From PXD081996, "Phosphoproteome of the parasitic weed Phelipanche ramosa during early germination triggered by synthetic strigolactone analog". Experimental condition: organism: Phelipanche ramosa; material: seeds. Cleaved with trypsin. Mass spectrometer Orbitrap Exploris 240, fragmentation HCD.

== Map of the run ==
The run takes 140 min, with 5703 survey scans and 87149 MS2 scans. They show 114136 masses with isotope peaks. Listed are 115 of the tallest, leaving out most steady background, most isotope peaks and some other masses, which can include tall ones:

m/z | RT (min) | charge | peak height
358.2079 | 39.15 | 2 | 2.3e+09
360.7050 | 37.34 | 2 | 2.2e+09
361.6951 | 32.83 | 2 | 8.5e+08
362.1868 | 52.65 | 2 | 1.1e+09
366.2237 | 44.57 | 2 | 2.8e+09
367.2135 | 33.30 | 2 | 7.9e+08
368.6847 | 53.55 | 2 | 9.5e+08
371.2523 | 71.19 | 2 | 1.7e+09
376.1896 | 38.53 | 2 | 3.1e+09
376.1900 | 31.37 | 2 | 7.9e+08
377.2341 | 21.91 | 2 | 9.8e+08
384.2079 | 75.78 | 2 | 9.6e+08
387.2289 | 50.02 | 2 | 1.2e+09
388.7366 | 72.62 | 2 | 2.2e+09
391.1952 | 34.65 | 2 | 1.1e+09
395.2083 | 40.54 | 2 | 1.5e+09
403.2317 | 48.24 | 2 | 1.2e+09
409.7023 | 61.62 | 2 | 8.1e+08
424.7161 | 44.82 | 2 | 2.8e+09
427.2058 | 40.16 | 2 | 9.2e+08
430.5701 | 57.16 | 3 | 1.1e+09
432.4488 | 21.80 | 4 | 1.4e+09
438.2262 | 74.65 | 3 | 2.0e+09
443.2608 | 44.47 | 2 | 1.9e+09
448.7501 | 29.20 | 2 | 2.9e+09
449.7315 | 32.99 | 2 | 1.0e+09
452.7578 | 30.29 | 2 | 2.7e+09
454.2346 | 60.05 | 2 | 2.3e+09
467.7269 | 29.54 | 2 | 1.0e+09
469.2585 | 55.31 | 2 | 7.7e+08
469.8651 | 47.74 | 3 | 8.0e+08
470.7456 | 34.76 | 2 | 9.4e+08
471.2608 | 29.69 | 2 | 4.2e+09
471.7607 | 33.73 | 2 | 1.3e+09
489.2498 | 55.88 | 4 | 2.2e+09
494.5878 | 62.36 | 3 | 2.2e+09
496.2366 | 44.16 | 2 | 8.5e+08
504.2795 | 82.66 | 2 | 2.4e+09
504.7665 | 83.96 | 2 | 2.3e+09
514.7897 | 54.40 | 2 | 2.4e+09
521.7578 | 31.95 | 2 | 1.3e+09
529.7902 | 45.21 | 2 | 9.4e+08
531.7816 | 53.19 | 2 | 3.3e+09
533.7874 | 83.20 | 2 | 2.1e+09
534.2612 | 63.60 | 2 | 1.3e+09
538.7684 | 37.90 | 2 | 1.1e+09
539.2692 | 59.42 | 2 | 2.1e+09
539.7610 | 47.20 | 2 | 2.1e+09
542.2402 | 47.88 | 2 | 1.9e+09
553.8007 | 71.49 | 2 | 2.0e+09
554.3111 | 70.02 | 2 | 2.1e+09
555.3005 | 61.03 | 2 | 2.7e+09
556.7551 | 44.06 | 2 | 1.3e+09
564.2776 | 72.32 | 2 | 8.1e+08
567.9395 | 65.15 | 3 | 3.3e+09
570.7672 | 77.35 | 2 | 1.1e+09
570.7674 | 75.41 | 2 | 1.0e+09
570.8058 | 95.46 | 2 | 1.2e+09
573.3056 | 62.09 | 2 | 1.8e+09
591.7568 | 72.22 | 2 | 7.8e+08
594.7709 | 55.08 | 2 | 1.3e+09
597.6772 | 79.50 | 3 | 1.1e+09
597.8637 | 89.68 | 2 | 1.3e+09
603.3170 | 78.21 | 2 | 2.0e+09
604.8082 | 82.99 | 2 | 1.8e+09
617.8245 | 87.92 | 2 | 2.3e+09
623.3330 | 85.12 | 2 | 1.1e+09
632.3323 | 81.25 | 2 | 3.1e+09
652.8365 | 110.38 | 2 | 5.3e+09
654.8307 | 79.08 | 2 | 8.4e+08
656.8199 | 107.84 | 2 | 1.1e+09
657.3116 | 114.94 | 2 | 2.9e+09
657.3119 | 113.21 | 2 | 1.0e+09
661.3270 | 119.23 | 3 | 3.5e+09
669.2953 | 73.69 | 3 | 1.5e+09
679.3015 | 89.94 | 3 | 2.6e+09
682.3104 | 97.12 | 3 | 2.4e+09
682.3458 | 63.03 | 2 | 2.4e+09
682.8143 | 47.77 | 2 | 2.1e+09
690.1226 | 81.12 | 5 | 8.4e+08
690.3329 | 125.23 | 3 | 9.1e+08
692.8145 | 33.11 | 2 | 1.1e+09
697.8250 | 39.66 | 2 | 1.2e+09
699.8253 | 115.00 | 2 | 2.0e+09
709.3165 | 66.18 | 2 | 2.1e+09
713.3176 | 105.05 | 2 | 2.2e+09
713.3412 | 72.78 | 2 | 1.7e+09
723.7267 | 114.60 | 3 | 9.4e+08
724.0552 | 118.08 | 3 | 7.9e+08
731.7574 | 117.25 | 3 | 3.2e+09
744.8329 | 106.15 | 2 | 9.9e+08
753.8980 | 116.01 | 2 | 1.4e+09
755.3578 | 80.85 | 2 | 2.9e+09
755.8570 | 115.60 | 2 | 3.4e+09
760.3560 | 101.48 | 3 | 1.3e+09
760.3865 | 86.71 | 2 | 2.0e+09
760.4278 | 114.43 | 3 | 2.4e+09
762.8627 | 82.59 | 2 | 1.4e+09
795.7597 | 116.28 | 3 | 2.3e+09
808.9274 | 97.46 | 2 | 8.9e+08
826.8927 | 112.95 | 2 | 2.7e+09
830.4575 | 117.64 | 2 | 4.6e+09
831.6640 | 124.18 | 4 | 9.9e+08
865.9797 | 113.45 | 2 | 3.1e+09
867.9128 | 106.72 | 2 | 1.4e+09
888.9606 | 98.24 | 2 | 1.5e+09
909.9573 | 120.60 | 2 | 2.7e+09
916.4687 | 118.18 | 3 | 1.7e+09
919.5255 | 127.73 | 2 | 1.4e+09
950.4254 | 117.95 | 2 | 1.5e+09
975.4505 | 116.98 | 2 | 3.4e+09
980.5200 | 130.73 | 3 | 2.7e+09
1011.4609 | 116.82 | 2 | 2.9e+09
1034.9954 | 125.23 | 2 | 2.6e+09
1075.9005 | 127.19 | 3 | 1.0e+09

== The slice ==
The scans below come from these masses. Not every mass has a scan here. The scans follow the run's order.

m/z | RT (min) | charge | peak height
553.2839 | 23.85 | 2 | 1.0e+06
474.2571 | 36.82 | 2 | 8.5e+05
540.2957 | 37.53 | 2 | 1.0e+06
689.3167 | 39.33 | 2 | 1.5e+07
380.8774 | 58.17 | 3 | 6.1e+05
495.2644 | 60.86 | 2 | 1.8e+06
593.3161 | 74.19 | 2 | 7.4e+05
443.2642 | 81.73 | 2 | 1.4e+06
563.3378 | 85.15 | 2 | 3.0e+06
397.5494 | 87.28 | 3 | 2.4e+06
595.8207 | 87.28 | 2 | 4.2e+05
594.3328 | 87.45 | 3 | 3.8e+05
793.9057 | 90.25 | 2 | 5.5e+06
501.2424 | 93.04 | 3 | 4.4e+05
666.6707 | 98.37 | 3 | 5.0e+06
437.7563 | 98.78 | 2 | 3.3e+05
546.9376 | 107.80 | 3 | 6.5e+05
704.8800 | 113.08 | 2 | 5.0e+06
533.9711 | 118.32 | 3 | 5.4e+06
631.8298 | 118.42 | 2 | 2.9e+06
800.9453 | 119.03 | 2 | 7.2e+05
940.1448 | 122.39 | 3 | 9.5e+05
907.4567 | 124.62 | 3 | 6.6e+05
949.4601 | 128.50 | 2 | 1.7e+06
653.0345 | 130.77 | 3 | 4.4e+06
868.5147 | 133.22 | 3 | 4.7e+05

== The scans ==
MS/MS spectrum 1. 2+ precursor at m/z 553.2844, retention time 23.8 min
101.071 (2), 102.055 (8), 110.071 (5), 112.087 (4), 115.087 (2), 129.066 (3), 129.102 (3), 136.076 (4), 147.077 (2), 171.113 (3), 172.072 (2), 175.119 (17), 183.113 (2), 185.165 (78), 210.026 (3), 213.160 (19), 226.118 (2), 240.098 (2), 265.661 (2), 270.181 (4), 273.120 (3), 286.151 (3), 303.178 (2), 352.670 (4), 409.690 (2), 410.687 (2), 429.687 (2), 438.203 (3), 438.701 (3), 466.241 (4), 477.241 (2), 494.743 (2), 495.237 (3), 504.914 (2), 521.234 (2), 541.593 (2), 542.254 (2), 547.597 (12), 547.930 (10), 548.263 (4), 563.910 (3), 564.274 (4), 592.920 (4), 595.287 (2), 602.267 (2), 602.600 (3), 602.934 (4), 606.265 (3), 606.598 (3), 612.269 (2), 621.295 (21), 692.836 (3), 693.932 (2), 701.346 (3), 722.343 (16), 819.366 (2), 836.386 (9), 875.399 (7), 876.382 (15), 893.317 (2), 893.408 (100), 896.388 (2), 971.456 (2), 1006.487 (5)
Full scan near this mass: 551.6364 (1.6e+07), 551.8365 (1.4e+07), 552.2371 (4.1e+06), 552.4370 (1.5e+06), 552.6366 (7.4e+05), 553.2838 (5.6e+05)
Labelled peaks:
* 175.12 = y1 +R
* 477.24 = y4 +NST
* 564.27 = y5 +S
* 621.30 = y6 +G
* 722.34 = y7 +T
* 836.39 = y8 +N
* 893.41 = y9 +G
* 1006.49 = y10 +I
* 213.16 = b2 +VI
* 270.18 = b3 +G
* 352.67 = y7-H2O++
* 819.37 = y8-NH3
* 409.69 = y8-H2O++
* 875.40 = y9-H2O
* 876.38 = y9-NH3
* 438.20 = y9-H2O++
* 494.74 = y10-H2O++
* 495.24 = y10-NH3++
* 185.17 = a2
* 171.11 = internal IG
* 172.07 = internal GN
* 273.12 = internal GNT
* 112.09 = imm. R-NH3
* 438.70 = y9-H2O++ 13C
ID: VIGNTGSNSTR, very high

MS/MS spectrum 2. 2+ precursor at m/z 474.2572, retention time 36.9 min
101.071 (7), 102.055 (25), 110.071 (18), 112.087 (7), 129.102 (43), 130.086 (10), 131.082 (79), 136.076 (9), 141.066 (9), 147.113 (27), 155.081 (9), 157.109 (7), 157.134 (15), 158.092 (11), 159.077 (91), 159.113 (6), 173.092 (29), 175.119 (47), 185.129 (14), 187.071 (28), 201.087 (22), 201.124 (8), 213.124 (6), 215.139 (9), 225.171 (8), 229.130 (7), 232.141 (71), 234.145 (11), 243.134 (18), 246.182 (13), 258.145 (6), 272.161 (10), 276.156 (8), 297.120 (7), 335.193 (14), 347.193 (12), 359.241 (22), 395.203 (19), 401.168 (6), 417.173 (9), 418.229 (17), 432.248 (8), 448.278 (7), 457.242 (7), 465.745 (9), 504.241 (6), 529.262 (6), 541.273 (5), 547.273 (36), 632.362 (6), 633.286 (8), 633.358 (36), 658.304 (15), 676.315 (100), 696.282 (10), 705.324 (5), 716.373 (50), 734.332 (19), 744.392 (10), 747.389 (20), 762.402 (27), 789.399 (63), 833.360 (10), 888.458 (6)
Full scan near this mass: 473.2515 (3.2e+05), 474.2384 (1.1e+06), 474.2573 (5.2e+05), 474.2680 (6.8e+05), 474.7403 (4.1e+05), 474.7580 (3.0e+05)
Labelled peaks:
* 175.12 = y1 +R
* 232.14 = y2 +G
* 716.37 = b6
* 157.11 = y1-H2O
* 158.09 = y1-NH3
* 465.75 = prec-NH3++
* 112.09 = imm. R-NH3
* 136.08 = imm. Y
ID: RLPAYDGR, moderate

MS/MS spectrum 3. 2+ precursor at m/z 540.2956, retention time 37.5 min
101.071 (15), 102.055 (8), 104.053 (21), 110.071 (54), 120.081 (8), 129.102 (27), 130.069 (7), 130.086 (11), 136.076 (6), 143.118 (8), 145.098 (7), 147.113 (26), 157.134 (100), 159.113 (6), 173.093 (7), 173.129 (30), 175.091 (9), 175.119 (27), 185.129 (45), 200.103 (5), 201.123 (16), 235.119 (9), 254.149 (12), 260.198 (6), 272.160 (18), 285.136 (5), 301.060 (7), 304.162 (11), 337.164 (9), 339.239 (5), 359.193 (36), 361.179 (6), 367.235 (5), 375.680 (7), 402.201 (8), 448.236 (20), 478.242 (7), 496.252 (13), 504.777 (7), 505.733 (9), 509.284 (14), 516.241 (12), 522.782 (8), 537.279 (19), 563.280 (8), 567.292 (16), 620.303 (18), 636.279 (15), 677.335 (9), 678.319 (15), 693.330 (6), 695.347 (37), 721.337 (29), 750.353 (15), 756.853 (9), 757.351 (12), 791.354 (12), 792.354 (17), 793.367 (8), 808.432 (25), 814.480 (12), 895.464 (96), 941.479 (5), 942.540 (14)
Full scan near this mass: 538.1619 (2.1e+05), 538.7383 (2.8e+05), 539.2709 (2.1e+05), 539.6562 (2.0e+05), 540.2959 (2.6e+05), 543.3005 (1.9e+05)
Labelled peaks:
* 147.11 = y1 +K
* 359.19 = y3 +PD
* 496.25 = y4 +H
* 567.29 = y5 +A
* 695.35 = y6 +Q
* 808.43 = y7 +I
* 895.46 = y8 +S
* 448.24 = y8++
* 504.78 = y9++ +L
* 185.13 = b2 +AL
* 272.16 = b3 +S
* 129.10 = y1-H2O
* 130.09 = y1-NH3
* 478.24 = y4-H2O
* 677.34 = y6-H2O
* 678.32 = y6-NH3
* 254.15 = b3-H2O
* 367.24 = b4-H2O
* 157.13 = a2
* 173.13 = internal LS-CO
* 200.10 = internal QA
* 201.12 = internal LS
* 235.12 = internal HP
* 337.16 = internal QAH
* 101.07 = imm. Q
* 110.07 = imm. H
ID: ALSIQAHPDK, very high

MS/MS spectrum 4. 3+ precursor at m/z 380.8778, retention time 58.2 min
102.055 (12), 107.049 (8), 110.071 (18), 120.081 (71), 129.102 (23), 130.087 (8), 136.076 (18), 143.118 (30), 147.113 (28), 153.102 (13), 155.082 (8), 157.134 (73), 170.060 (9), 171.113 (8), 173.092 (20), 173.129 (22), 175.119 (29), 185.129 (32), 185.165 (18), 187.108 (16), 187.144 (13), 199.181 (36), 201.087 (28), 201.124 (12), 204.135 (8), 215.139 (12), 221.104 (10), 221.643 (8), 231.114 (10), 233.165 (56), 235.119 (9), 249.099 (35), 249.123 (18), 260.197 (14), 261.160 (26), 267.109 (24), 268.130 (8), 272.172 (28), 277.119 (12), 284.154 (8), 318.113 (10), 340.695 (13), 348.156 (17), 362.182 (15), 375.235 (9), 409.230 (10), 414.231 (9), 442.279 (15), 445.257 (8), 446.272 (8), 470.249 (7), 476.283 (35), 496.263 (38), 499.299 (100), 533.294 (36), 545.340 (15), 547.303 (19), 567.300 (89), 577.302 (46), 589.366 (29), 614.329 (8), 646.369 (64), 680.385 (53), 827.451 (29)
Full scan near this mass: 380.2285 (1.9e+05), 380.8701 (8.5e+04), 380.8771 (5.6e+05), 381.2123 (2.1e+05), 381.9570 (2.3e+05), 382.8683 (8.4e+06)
Labelled peaks:
* 175.12 = y1 +R
* 272.17 = y2 +P
* 409.23 = y3 +H
* 496.26 = y4 +S
* 567.30 = y5 +A
* 284.15 = y5++
* 680.39 = y6 +L
* 340.70 = y6++
* 827.45 = y7 +F
* 414.23 = y7++
* 185.13 = b2 +IA
* 157.13 = a2
* 348.16 = internal AEF
* 102.06 = imm. E
* 110.07 = imm. H
* 120.08 = imm. F
ID: IAEFLASHPR, very high

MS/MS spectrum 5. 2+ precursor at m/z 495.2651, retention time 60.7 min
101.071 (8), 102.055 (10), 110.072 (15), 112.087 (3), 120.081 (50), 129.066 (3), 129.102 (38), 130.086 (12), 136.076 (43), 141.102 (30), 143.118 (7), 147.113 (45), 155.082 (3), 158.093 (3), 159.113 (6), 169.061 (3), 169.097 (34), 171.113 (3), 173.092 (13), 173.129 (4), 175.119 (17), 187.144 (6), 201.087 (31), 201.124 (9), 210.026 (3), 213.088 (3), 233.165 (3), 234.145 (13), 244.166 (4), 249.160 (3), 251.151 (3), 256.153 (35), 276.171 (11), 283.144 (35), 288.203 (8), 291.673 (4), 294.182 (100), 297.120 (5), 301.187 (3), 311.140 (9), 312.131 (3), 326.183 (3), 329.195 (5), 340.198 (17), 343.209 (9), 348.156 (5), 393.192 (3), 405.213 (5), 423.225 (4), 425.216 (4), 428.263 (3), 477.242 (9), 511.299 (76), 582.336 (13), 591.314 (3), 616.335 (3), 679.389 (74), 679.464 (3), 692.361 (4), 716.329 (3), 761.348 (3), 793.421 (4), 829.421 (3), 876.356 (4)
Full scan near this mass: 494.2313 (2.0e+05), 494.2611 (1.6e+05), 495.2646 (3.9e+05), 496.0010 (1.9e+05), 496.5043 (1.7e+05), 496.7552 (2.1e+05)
Labelled peaks:
* 175.12 = y1 +R
* 343.21 = y3 +PA
* 511.30 = y5 +PA
* 256.15 = y5++
* 582.34 = y6 +A
* 291.67 = y6++
* 679.39 = y7 +P
* 340.20 = y7++
* 311.14 = b2 +YF
* 158.09 = y1-NH3
* 326.18 = y3-NH3
* 283.14 = a2
* 141.10 = internal PA-CO
* 169.10 = internal PA
* 112.09 = imm. R-NH3
* 120.08 = imm. F
* 136.08 = imm. Y
ID: YFPAPAPAR, high

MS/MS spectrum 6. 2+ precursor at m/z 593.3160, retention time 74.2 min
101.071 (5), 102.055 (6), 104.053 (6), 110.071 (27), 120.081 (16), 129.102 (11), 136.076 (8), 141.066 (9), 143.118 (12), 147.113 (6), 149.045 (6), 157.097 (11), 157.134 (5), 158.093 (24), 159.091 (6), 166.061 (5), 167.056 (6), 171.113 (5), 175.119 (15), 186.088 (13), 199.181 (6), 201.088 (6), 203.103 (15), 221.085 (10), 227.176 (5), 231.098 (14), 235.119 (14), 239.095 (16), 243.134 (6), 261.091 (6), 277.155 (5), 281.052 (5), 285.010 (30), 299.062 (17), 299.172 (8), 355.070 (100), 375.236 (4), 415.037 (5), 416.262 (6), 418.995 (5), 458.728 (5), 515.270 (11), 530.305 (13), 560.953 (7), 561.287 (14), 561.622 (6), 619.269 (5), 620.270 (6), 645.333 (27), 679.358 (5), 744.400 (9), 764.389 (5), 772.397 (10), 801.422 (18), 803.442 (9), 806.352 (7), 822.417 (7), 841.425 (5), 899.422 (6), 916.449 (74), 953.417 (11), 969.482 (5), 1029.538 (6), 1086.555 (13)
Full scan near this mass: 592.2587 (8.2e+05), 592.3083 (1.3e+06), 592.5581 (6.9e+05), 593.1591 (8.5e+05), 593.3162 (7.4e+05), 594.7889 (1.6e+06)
Labelled peaks:
* 175.12 = y1 +R
* 416.26 = y4 +GAL
* 530.31 = y5 +N
* 645.33 = y6 +D
* 744.40 = y7 +V
* 801.42 = y8 +G
* 916.45 = y9 +N(+0.98)
* 458.73 = y9++
* 1029.54 = y10 +L
* 515.27 = y10++
* 1086.56 = y11 +G
* 157.10 = b2 +VG
* 158.09 = y1-NH3
* 899.42 = y9-NH3
* 129.10 = a2
ID: VGLN(+0.98)GVDNGALR, very high

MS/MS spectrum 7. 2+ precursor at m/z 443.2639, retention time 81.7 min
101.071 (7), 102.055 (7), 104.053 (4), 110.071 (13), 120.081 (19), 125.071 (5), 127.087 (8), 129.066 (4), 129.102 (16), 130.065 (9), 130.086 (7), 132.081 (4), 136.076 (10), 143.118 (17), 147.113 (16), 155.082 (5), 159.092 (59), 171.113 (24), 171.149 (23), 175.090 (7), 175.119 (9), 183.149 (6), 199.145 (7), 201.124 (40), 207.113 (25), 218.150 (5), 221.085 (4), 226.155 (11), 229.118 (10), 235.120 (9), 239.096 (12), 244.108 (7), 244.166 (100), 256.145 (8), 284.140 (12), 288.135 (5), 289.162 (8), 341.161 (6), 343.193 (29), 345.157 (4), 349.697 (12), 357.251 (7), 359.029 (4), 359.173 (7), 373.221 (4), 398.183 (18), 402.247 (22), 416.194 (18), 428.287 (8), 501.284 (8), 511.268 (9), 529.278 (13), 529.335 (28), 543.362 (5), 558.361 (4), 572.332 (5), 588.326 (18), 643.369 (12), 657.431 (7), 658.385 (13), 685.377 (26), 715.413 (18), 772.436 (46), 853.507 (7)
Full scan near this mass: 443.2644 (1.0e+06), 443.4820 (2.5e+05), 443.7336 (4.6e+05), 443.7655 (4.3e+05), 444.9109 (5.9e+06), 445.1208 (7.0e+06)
Labelled peaks:
* 147.11 = y1 +K
* 244.17 = y2 +P
* 357.25 = y3 +I
* 428.29 = y4 +A
* 529.34 = y5 +T
* 715.41 = y6 +W
* 772.44 = y7 +G
* 171.11 = b2 +LG
* 529.28 = b5 +WTA
* 129.10 = y1-H2O
* 130.09 = y1-NH3
* 226.16 = y2-H2O
* 349.70 = y6-NH3++
* 511.27 = b5-H2O
* 143.12 = a2
* 501.28 = a5
* 244.11 = internal GW
* 288.14 = internal WT
* 341.16 = internal WTA-H2O
* 345.16 = internal GWT
* 359.17 = internal WTA
* 416.19 = internal GWTA
* 159.09 = imm. W
ID: LGWTAIPK, very high

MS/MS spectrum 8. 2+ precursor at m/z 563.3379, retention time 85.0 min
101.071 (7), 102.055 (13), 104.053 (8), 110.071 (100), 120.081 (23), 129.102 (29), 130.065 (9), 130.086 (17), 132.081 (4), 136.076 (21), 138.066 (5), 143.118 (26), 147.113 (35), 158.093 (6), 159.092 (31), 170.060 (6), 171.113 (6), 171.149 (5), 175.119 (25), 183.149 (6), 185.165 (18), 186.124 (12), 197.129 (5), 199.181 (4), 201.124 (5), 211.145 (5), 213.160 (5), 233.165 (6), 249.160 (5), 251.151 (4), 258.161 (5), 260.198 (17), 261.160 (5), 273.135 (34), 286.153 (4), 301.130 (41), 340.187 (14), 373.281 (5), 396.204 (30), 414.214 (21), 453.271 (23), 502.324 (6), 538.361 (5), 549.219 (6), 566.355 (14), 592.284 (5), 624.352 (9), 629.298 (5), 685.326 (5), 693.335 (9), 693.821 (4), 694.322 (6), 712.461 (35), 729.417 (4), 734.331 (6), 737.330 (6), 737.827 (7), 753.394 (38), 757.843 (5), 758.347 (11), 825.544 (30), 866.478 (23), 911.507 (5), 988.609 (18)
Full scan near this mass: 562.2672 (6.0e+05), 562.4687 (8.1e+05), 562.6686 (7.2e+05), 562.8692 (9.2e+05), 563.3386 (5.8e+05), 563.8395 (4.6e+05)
Labelled peaks:
* 147.11 = y1 +K
* 260.20 = y2 +I
* 373.28 = y3 +I
* 502.32 = y4 +E
* 712.46 = y6 +PI
* 825.54 = y7 +L
* 988.61 = y8 +Y
* 301.13 = b2 +HY
* 414.21 = b3 +L
* 624.35 = b5 +PI
* 753.39 = b6 +E
* 866.48 = b7 +I
* 129.10 = y1-H2O
* 130.09 = y1-NH3
* 396.20 = b3-H2O
* 273.14 = a2
* 183.15 = internal LP-CO
* 211.15 = internal LP
* 340.19 = internal PIE
* 453.27 = internal LPIE
* 566.36 = internal PIEII
* 102.06 = imm. E
* 110.07 = imm. H
* 136.08 = imm. Y
ID: HYLPIEIIK, very high

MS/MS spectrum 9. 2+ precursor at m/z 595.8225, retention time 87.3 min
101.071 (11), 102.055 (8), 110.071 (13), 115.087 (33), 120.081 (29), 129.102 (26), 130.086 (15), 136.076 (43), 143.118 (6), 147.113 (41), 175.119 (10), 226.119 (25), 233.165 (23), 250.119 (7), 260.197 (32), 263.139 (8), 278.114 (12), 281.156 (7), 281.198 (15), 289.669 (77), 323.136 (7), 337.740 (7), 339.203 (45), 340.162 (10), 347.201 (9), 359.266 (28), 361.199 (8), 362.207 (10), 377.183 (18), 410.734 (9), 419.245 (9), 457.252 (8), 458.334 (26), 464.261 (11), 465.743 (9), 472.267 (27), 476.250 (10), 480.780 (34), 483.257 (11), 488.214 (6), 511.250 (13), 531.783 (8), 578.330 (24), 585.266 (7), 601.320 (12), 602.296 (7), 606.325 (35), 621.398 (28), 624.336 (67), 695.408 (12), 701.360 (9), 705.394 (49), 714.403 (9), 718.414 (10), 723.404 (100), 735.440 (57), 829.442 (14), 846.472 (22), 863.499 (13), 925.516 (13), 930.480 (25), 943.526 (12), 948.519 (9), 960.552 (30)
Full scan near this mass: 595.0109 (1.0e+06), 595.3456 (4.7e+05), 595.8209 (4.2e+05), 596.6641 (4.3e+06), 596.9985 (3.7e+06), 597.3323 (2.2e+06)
Labelled peaks:
* 175.12 = y1 +R
* 464.26 = y4 +AAF
* 601.32 = y5 +H
* 714.40 = y6 +L
* 930.48 = y8 +TD
* 465.74 = y8++
* 362.21 = b3 +FLT
* 233.17 = a2
* 110.07 = imm. H
* 120.08 = imm. F
ID: FLTDLHAAFR, high

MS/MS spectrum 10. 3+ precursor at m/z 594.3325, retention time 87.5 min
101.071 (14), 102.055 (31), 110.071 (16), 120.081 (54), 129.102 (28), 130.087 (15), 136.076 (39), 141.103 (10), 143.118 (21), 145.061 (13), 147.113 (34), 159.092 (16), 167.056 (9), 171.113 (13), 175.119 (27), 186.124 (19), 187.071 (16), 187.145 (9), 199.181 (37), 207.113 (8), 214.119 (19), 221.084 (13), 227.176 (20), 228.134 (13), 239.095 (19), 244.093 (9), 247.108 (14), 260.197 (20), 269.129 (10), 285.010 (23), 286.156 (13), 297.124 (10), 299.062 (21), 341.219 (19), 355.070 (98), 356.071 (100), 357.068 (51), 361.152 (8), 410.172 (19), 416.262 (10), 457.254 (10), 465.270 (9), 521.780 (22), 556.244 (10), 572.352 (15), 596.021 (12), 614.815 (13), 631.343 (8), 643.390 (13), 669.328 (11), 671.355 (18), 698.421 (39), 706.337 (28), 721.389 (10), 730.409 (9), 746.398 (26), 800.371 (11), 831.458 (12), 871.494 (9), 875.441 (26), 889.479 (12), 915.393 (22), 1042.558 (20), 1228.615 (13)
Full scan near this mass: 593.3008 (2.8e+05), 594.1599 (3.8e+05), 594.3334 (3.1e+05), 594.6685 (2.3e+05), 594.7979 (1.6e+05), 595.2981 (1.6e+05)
Labelled peaks:
* 147.11 = y1 +K
* 260.20 = y2 +L
* 1042.56 = y9
* 521.78 = y9++
* 1228.62 = y11 +GE
* 614.82 = y11++
* 671.36 = y12++ +I
* 227.18 = b2 +II
* 341.22 = b3 +N
* 129.10 = y1-H2O
* 130.09 = y1-NH3
* 199.18 = a2
* 102.06 = imm. E
ID: IINVIGEPIDERGDLK, high

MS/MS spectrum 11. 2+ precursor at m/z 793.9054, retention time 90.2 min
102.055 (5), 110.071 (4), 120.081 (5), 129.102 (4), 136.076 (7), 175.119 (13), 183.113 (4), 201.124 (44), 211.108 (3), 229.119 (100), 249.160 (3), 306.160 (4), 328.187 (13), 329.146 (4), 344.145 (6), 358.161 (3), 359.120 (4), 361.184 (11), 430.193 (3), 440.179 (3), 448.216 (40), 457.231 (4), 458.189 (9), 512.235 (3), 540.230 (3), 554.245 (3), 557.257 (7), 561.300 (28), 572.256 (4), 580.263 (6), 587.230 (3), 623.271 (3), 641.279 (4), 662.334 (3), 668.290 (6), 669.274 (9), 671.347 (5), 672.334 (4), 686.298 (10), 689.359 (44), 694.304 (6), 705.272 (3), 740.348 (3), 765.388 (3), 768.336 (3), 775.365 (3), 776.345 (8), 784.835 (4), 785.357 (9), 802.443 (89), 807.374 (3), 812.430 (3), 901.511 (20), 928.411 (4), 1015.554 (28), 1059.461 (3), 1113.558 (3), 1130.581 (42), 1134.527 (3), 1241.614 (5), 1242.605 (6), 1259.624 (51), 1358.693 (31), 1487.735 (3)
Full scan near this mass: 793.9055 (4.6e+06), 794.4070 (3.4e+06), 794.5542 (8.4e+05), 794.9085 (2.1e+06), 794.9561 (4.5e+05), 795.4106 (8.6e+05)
Labelled peaks:
* 175.12 = y1 +R
* 361.18 = y3 +GE
* 448.22 = y4 +S
* 561.30 = y5 +I
* 901.51 = y9
* 1015.55 = y10 +N
* 1130.58 = y11 +D
* 1259.62 = y12 +E
* 1358.69 = y13 +V
* 1487.74 = y14 +E
* 229.12 = b2 +VE
* 328.19 = b3 +V
* 457.23 = b4 +E
* 572.26 = b5 +D
* 686.30 = b6 +N
* 1113.56 = y11-NH3
* 1241.61 = y12-H2O
* 1242.61 = y12-NH3
* 211.11 = b2-H2O
* 554.25 = b5-H2O
* 668.29 = b6-H2O
* 669.27 = b6-NH3
* 201.12 = a2
* 344.15 = internal VED
* 358.16 = internal EVE
* 359.12 = internal EDN
* 458.19 = internal VEDN
* 102.06 = imm. E
ID: VEVEDNGVLAISGER, moderate

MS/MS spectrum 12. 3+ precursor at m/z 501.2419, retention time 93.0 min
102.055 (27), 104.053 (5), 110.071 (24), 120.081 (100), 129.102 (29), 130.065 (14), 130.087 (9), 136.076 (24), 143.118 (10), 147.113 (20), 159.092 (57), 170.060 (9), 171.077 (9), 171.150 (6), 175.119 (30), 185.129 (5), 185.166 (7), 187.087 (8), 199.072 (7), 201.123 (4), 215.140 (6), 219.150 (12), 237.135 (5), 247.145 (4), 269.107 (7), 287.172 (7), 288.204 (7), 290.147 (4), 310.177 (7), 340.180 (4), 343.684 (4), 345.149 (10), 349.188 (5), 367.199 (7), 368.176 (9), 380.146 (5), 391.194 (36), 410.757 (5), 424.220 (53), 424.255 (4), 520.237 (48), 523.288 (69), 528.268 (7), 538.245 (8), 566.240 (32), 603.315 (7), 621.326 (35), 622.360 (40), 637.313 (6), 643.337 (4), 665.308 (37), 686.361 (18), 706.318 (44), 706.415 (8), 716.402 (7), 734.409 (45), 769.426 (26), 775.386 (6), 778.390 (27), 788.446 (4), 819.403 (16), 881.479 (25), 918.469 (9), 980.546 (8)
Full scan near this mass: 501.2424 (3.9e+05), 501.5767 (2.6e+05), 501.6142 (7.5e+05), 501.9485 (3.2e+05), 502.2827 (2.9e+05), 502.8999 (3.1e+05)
Labelled peaks:
* 175.12 = y1 +R
* 290.15 = y2 +D
* 391.19 = y3 +T
* 520.24 = y4 +E
* 706.32 = y5 +W
* 819.40 = y6 +I
* 918.47 = y7 +V
* 528.27 = y8++ +H
* 345.15 = y5-NH3++
* 199.07 = b2-H2O
* 566.24 = b5-H2O
* 665.31 = b6-H2O
* 778.39 = b7-H2O
* 102.06 = a1
* 368.18 = internal VMH
* 104.05 = imm. M
* 110.07 = imm. H
* 159.09 = imm. W
ID: ESVMHVIWETDR, very high

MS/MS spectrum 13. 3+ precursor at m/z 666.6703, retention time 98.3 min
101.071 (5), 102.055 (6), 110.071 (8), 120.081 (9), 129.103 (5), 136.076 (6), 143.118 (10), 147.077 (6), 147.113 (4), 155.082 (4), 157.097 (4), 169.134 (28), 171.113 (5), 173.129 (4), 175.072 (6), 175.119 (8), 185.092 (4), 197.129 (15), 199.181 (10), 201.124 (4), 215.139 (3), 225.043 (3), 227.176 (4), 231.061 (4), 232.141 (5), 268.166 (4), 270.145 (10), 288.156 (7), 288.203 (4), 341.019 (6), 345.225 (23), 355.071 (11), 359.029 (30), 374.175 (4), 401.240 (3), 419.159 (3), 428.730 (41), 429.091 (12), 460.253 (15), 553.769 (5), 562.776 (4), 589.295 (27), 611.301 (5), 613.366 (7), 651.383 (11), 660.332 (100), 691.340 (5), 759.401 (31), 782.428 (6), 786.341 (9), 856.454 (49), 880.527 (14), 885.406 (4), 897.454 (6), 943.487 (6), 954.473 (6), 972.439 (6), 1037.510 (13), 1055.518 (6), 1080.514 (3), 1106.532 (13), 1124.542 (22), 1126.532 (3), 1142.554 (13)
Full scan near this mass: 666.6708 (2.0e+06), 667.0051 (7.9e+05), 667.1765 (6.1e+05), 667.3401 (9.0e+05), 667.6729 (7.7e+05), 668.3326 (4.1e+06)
Labelled peaks:
* 175.12 = y1 +R
* 232.14 = y2 +G
* 345.23 = y3 +I
* 460.25 = y4 +D
* 589.30 = y5 +E
* 660.33 = y6 +A
* 759.40 = y7 +V
* 856.45 = y8 +P
* 428.73 = y8++
* 943.49 = y9 +S
* 175.07 = b2 +SS
* 288.16 = b3 +L
* 782.43 = b7
* 897.45 = b8 +D
* 954.47 = b9 +G
* 1055.52 = b10 +T
* 1142.55 = b11 +S
* 270.15 = b3-H2O
* 1037.51 = b10-H2O
* 1124.54 = b11-H2O
* 562.78 = b11-H2O++
* 611.30 = b12-H2O++
* 147.08 = a2
* 143.12 = internal VA-CO
* 157.10 = internal SP-CO
* 169.13 = internal PV-CO
* 171.11 = internal VA
* 173.13 = internal SL-CO
* 185.09 = internal SP
* 197.13 = internal PV
* 201.12 = internal SL
* 268.17 = internal PVA
* 102.06 = imm. E
* 110.07 = imm. H
ID: SSLMLHIDGTSPVAEDIGR, very high

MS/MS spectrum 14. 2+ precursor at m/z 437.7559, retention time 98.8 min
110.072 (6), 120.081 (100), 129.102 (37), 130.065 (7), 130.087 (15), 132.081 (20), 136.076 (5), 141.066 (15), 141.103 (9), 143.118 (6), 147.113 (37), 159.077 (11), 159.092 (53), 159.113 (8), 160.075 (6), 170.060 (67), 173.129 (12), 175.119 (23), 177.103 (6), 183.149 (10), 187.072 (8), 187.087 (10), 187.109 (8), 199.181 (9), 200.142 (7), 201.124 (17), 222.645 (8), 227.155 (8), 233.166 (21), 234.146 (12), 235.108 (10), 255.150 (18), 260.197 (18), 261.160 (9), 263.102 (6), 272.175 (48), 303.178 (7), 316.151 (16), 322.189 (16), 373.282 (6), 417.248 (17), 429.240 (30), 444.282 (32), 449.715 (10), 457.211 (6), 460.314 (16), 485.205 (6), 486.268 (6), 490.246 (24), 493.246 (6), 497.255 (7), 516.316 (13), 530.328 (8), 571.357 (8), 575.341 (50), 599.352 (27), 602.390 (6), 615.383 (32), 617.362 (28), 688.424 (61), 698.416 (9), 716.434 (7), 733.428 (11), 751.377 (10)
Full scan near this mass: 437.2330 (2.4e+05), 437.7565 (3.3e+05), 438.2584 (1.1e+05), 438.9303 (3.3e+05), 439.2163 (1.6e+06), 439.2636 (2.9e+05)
Labelled peaks:
* 147.11 = y1 +K
* 260.20 = y2 +L
* 373.28 = y3 +L
* 460.31 = y4 +S
* 575.34 = y5 +D
* 688.42 = y6 +I
* 129.10 = y1-H2O
* 130.09 = y1-NH3
* 272.18 = a2
* 429.24 = prec-NH3++
* 316.15 = internal IDS
* 159.09 = imm. W
ID: WIDSLLK, low; else WIDSIIK, low
Leucine and isoleucine cannot be told apart here.

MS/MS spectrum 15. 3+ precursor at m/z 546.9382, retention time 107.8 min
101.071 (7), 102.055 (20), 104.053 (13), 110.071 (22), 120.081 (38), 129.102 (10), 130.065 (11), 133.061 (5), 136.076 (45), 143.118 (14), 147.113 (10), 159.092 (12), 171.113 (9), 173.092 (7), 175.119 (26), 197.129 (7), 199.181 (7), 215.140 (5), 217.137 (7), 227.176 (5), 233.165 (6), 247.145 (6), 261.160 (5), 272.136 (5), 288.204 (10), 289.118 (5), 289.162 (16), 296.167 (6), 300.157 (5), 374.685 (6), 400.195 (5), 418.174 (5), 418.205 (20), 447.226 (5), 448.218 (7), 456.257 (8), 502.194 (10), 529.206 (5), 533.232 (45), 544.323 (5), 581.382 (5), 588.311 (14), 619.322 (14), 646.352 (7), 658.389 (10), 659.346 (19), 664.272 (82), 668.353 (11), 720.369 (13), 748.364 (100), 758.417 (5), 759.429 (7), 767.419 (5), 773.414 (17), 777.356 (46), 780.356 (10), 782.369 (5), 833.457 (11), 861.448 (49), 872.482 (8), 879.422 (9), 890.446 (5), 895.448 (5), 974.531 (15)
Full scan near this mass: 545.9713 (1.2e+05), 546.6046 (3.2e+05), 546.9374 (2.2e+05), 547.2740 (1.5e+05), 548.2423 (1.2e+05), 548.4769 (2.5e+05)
Labelled peaks:
* 175.12 = y1 +R
* 289.16 = y2 +N
* 418.21 = y3 +E
* 533.23 = y4 +D
* 664.27 = y5 +M
* 777.36 = y6 +L
* 890.45 = y7 +I
* 456.26 = b4
* 619.32 = b5 +Y
* 748.36 = b6 +E
* 374.69 = b6++
* 861.45 = b7 +I
* 974.53 = b8 +L
* 272.14 = y2-NH3
* 400.20 = y3-H2O
* 720.37 = a6
* 833.46 = a7
* 199.18 = internal IL-CO
* 227.18 = internal IL
* 102.06 = imm. E
* 104.05 = imm. M
* 136.08 = imm. Y
ID: ARDLYEILMDENR picked at isotope +1, very high

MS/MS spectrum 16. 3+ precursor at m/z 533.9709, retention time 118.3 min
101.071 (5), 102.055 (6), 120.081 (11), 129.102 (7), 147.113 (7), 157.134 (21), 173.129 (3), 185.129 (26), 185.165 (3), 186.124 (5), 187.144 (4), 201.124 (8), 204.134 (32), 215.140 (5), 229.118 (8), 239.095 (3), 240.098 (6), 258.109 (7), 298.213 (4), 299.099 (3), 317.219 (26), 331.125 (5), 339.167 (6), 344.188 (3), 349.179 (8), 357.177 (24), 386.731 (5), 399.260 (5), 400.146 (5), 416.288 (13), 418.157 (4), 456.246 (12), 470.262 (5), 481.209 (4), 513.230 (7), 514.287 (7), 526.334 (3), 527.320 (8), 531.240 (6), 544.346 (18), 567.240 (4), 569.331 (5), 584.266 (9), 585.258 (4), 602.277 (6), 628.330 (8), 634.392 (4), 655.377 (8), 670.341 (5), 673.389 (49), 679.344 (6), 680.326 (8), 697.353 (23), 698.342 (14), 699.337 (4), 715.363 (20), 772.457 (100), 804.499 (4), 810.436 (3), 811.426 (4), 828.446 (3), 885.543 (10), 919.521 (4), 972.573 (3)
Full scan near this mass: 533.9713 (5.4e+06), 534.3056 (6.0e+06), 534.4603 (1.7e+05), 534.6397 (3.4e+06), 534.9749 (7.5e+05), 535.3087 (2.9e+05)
Labelled peaks:
* 147.11 = y1 +K
* 204.13 = y2 +G
* 317.22 = y3 +L
* 416.29 = y4 +V
* 544.35 = y5 +Q
* 673.39 = y6 +E
* 772.46 = y7 +V
* 386.73 = y7++
* 885.54 = y8 +I
* 972.57 = y9 +S
* 185.13 = b2 +IA
* 298.21 = b3 +L
* 399.26 = b4 +T
* 514.29 = b5 +D
* 628.33 = b6 +N
* 715.36 = b7 +S
* 828.45 = b8 +I
* 129.10 = y1-H2O
* 186.12 = y2-H2O
* 527.32 = y5-NH3
* 655.38 = y6-H2O
* 697.35 = b7-H2O
* 698.34 = b7-NH3
* 810.44 = b8-H2O
* 811.43 = b8-NH3
* 157.13 = a2
* 173.13 = internal SI-CO
* 187.14 = internal LT-CO
* 201.12 = internal SI
* 215.14 = internal LT
* 229.12 = internal VE
* 240.10 = internal EQ-H2O
* 258.11 = internal EQ
* 331.13 = internal TDN
* 339.17 = internal VEQ-H2O
* 357.18 = internal VEQ
* 418.16 = internal TDNS
* 456.25 = internal VEQV
* 470.26 = internal IVEQ
* 101.07 = imm. Q
* 102.06 = imm. E
ID: IALTDNSIVEQVLGK, moderate; else IALTDNSVIEQVLGK, very low
The order of two neighbouring residues is in doubt.

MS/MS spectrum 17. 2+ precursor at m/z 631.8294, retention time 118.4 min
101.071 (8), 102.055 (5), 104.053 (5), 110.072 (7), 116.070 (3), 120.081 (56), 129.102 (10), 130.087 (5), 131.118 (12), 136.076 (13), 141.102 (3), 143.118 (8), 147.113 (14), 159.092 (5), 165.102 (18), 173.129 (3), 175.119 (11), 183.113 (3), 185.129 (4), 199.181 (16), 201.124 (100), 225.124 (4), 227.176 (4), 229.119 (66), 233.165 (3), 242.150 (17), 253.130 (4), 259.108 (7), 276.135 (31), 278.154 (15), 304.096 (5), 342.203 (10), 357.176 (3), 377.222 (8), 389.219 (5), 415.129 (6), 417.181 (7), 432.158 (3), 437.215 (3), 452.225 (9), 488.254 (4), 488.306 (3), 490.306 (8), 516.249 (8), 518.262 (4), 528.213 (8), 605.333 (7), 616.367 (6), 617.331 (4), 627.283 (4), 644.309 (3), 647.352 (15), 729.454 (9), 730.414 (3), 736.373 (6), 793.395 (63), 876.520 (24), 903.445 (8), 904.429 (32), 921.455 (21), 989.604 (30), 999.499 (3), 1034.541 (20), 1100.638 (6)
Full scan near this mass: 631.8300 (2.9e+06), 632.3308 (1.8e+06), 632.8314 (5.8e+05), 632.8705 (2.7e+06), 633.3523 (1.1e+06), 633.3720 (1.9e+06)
Labelled peaks:
* 147.11 = y1 +K
* 278.15 = y2 +M
* 377.22 = y3 +V
* 490.31 = y4 +L
* 605.33 = y5 +D
* 736.37 = y6 +M
* 793.40 = y7 +G
* 921.46 = y8 +Q
* 1034.54 = y9 +L
* 229.12 = b2 +DI
* 342.20 = b3 +L
* 129.10 = y1-H2O
* 130.09 = y1-NH3
* 903.45 = y8-H2O
* 904.43 = y8-NH3
* 452.23 = y8-H2O++
* 201.12 = a2
* 199.18 = internal IL-CO
* 227.18 = internal IL
* 242.15 = internal LQ
* 304.10 = internal GMD
* 417.18 = internal GMDL
* 432.16 = internal QGMD
* 101.07 = imm. Q
* 104.05 = imm. M
ID: DILQGMDLVMK, very high

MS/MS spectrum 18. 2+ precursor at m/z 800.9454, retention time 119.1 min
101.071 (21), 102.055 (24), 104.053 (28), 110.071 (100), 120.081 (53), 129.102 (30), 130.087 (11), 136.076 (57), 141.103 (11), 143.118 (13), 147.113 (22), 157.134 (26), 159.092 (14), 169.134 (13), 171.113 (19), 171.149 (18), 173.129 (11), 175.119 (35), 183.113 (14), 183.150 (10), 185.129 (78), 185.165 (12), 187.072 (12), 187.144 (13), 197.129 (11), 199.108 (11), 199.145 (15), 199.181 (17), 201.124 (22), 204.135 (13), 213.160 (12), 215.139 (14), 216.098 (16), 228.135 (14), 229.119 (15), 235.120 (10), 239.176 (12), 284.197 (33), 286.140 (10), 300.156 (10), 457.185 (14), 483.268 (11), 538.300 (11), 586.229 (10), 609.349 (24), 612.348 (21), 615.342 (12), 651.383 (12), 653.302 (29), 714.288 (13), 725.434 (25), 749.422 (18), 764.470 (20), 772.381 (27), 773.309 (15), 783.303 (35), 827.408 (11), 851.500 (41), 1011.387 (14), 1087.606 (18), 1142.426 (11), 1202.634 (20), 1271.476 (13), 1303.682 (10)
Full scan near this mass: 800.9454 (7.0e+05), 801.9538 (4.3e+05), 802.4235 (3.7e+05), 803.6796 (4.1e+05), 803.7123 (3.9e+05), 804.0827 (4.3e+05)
Labelled peaks:
* 147.11 = y1 +K
* 204.14 = y2 +G
* 1087.61 = y10
* 1202.63 = y11 +D
* 1303.68 = y12 +T
* 185.13 = b2 +IA
* 129.10 = y1-H2O
* 130.09 = y1-NH3
* 157.13 = a2
* 101.07 = imm. Q
* 102.06 = imm. E
ID: IALTDN(+0.98)SVIEQVLGK, moderate; else IALTDNSVIEQ(+0.98)VLGK, very low
Same sequence; the site is what is uncertain.

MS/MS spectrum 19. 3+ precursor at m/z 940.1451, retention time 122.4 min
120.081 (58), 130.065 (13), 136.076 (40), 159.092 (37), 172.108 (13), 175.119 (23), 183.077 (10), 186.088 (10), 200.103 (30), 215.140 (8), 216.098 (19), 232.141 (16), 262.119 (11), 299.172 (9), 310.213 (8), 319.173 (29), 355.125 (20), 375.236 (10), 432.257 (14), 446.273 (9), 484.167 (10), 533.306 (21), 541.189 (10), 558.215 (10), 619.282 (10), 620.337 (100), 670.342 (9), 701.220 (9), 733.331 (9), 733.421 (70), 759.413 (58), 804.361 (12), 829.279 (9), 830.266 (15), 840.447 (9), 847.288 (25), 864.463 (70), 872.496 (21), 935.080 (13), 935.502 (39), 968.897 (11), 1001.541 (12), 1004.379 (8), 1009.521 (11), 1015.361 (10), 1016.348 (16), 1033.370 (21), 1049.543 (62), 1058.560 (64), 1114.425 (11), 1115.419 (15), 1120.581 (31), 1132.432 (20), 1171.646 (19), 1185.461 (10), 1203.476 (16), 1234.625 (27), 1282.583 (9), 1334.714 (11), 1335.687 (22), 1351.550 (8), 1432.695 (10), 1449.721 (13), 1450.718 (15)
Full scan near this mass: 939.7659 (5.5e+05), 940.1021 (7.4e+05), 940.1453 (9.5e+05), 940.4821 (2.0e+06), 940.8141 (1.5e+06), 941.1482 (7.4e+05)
Labelled peaks:
* 175.12 = y1 +R
* 375.24 = y3 +SL
* 446.27 = y4 +A
* 759.41 = y7 +GQQ
* 872.50 = y8 +I
* 1001.54 = y9 +E
* 1058.56 = y10 +G
* 1171.65 = y11 +L
* 1334.71 = y12 +Y
* 200.10 = b2 +AQ
* 299.17 = b3 +V
* 840.45 = b8
* 183.08 = b2-NH3
* 1282.58 = b12-H2O
* 172.11 = a2
* 136.08 = imm. Y
ID: AQVEGLEIDEESLAYLGEIGQQASLR, high

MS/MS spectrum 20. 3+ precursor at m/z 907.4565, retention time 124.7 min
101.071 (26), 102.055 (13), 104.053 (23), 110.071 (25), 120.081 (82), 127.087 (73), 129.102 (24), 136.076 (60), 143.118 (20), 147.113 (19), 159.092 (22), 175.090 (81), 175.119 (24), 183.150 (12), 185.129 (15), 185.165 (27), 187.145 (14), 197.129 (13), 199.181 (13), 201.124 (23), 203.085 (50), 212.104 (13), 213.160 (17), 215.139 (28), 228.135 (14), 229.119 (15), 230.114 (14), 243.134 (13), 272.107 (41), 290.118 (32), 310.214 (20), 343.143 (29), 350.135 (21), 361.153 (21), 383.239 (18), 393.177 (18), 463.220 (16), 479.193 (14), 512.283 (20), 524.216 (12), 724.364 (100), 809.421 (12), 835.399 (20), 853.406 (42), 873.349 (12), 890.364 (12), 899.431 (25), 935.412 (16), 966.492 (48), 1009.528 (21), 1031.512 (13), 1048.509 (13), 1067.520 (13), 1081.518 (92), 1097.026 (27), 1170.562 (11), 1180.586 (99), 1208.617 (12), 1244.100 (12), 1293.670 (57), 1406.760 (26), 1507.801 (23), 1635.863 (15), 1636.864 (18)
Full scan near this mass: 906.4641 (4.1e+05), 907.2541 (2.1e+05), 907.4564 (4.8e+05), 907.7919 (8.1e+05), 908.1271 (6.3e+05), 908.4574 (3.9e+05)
Labelled peaks:
* 147.11 = y1 +K
* 383.24 = y3 +HV
* 512.28 = y4 +E
* 724.36 = y6 +PD
* 853.41 = y7 +E
* 966.49 = y8 +I
* 1081.52 = y9 +D
* 1180.59 = y10 +V
* 1293.67 = y11 +I
* 1406.76 = y12 +L
* 1507.80 = y13 +T
* 1635.86 = y14 +Q
* 203.09 = b2 +AM
* 290.12 = b3 +S
* 361.15 = b4 +A
* 524.22 = b5 +Y
* 873.35 = b8 +GYE
* 129.10 = y1-H2O
* 835.40 = y7-H2O
* 809.42 = y14-H2O++
* 272.11 = b3-H2O
* 343.14 = b4-H2O
* 175.09 = a2
* 185.17 = internal IV-CO
* 187.15 = internal TL-CO
* 197.13 = internal TL-H2O
* 201.12 = internal DI-CO
* 212.10 = internal QT-H2O
* 213.16 = internal IV
* 215.14 = internal TL
* 228.14 = internal VQ
* 229.12 = internal DI
* 230.11 = internal QT
* 243.13 = internal EI
* 350.14 = internal GYE
* 463.22 = internal GYEI
* 101.07 = imm. Q
* 102.06 = imm. E
* 104.05 = imm. M
* 110.07 = imm. H
* 136.08 = imm. Y
* 1636.86 = y14 13C
ID: AMSAYGYEIVQTLIVDIEPDEHVK, very high

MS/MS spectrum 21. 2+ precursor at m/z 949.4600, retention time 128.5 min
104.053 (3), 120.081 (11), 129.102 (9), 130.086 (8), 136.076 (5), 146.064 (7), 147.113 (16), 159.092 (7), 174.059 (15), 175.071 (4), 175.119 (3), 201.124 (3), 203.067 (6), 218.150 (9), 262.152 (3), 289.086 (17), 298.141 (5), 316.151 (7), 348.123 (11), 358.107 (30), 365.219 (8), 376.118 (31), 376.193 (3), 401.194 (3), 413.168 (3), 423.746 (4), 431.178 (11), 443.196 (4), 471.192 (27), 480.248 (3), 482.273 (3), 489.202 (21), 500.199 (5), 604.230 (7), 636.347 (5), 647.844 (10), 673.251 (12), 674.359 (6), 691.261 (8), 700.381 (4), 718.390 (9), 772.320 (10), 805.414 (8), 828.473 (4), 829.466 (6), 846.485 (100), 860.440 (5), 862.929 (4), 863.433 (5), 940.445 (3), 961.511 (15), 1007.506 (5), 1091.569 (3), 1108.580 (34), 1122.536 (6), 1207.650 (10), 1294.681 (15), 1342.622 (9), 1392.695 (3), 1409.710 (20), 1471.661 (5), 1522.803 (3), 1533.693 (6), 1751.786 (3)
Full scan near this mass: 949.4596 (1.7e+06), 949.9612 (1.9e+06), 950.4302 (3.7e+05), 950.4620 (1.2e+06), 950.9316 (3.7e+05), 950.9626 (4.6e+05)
Labelled peaks:
* 147.11 = y1 +K
* 218.15 = y2 +A
* 365.22 = y3 +F
* 480.25 = y4 +D
* 636.35 = y5 +R
* 846.49 = y7 +PL
* 961.51 = y8 +D
* 1108.58 = y9 +F
* 1207.65 = y10 +V
* 1294.68 = y11 +S
* 647.84 = y11++
* 1409.71 = y12 +D
* 1522.80 = y13 +L
* 376.12 = b3 +(+42.01)-M(+15.99)DA
* 489.20 = b4 +L
* 604.23 = b5 +D
* 691.26 = b6 +S
* 1533.69 = b13
* 1751.79 = b15 +FA
* 129.10 = y1-H2O
* 130.09 = y1-NH3
* 201.12 = y2-NH3
* 828.47 = y7-H2O
* 829.47 = y7-NH3
* 358.11 = b3-H2O
* 471.19 = b4-H2O
* 673.25 = b6-H2O
* 772.32 = b7-H2O
* 348.12 = a3
* 940.45 = prec-H2O++
* 175.07 = internal DS-CO
* 203.07 = internal DS
* 298.14 = internal LDS-H2O
* 316.15 = internal LDS
* 482.27 = internal DPLR
* 700.38 = internal PLRDFA
* 104.05 = imm. M
* 120.08 = imm. F
ID: (+42.01)-M(+15.99)DALDSVFDPLRDFAK, high

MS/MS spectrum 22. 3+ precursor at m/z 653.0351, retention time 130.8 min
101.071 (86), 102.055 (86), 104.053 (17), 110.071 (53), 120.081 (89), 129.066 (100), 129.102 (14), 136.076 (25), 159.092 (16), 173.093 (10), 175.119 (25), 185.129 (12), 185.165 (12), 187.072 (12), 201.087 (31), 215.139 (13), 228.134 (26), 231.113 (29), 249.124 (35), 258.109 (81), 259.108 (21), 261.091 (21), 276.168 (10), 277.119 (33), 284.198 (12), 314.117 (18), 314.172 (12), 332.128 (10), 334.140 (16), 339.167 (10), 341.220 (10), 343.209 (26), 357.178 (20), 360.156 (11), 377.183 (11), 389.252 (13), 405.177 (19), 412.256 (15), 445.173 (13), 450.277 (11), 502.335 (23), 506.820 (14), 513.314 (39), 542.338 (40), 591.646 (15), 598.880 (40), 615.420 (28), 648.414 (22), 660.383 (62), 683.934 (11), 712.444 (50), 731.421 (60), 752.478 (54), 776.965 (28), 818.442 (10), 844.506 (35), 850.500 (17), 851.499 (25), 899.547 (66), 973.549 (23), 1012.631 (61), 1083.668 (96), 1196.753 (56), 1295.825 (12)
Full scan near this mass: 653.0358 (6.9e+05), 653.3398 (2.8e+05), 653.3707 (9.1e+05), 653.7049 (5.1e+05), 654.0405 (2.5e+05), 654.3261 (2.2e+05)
Labelled peaks:
* 175.12 = y1 +R
* 276.17 = y2 +T
* 389.25 = y3 +I
* 502.34 = y4 +L
* 615.42 = y5 +L
* 752.48 = y6 +H
* 899.55 = y7 +F
* 450.28 = y7++
* 1012.63 = y8 +L
* 506.82 = y8++
* 1083.67 = y9 +A
* 542.34 = y9++
* 1196.75 = y10 +I
* 598.88 = y10++
* 1295.83 = y11 +V
* 648.41 = y11++
* 683.93 = y12++ +A
* 712.44 = y13++ +G
* 776.97 = y14++ +E
* 850.50 = y15++ +F
* 129.07 = b2 +GA
* 258.11 = b3 +E
* 405.18 = b4 +F
* 101.07 = a2
* 377.18 = a4
* 173.09 = internal AE-CO
* 185.13 = internal IA
* 187.07 = internal EG
* 201.09 = internal AE
* 215.14 = internal IT
* 228.13 = internal GAV
* 249.12 = internal EF-CO
* 259.11 = internal EF-H2O
* 277.12 = internal EF
* 284.20 = internal AVI
* 334.14 = internal FEG
* 341.22 = internal GAVI
* 357.18 = internal EGAV
* 102.06 = imm. E
* 110.07 = imm. H
* 120.08 = imm. F
ID: GAEFEGAVIALFHLLITR, very high

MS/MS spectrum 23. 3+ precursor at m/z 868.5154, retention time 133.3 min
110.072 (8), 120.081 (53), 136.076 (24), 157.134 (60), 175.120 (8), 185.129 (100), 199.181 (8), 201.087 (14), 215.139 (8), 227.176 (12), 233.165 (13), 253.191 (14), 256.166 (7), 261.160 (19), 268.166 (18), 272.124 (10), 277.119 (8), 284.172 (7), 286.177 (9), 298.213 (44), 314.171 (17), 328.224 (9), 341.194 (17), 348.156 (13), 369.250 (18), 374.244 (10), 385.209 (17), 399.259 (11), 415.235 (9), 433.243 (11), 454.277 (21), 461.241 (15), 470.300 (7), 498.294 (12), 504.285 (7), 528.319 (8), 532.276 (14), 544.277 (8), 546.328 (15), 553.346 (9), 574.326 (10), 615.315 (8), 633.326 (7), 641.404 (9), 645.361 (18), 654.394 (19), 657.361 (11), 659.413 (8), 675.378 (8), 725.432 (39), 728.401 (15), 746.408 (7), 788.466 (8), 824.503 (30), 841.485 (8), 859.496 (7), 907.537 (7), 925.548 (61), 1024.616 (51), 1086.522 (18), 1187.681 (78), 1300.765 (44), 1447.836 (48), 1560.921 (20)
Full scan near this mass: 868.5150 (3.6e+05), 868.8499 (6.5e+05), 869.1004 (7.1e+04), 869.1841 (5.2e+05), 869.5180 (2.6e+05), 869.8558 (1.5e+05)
Labelled peaks:
* 284.17 = y2 +HK
* 341.19 = y3 +G
* 454.28 = y4 +I
* 553.35 = y5 +V
* 654.39 = y6 +T
* 725.43 = y7 +A
* 824.50 = y8 +V
* 925.55 = y9 +T
* 1024.62 = y10 +V
* 1187.68 = y11 +Y
* 1300.77 = y12 +L
* 1447.84 = y13 +F
* 1560.92 = y14 +L
* 185.13 = b2 +AL
* 298.21 = b3 +I
* 369.25 = b4 +A
* 498.29 = b5 +E
* 645.36 = b6 +F
* 907.54 = y9-H2O
* 157.13 = a2
* 470.30 = a5
* 199.18 = internal LI-CO
* 201.09 = internal AE
* 215.14 = internal TL
* 227.18 = internal LI
* 233.17 = internal FI-CO
* 261.16 = internal FI
* 268.17 = internal IAT-H2O
* 277.12 = internal EF
* 286.18 = internal IAT
* 314.17 = internal IAE
* 328.22 = internal TLL
* 348.16 = internal AEF
* 374.24 = internal LLF
* 399.26 = internal IATL
* 433.24 = internal FIAT
* 461.24 = internal IAEF
* 110.07 = imm. H
* 120.08 = imm. F
* 136.08 = imm. Y
ID: ALIAEFIATLLFLYVTVATVIGHK, low; else AIIAEFIATLLFLYVTVATVIGHK, low
Leucine and isoleucine cannot be told apart here.

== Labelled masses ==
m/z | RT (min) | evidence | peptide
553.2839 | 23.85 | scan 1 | VIGNTGSNSTR
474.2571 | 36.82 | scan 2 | RLPAYDGR (uncertain)
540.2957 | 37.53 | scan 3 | ALSIQAHPDK
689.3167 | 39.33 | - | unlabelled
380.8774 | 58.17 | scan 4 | IAEFLASHPR
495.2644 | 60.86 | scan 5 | YFPAPAPAR
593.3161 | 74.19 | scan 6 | VGLN(+0.98)GVDNGALR
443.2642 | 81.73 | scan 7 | LGWTAIPK
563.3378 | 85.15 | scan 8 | HYLPIEIIK
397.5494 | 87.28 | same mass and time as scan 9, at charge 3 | FLTDLHAAFR
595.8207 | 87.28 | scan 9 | FLTDLHAAFR
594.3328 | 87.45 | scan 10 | IINVIGEPIDERGDLK
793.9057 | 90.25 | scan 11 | VEVEDNGVLAISGER (uncertain)
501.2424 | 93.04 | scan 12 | ESVMHVIWETDR
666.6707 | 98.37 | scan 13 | SSLMLHIDGTSPVAEDIGR
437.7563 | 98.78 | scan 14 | WIDSLLK (I or L uncertain)
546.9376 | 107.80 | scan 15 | ARDLYEILMDENR picked at isotope +1
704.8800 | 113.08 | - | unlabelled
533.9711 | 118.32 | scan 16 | IALTDNSIVEQVLGK (uncertain)
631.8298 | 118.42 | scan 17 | DILQGMDLVMK
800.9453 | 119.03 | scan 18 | IALTDN(+0.98)SVIEQVLGK (uncertain)
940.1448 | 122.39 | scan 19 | AQVEGLEIDEESLAYLGEIGQQASLR
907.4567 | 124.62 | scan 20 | AMSAYGYEIVQTLIVDIEPDEHVK
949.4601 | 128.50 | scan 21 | (+42.01)-M(+15.99)DALDSVFDPLRDFAK
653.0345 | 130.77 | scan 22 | GAEFEGAVIALFHLLITR
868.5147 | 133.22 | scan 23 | ALIAEFIATLLFLYVTVATVIGHK (I or L uncertain)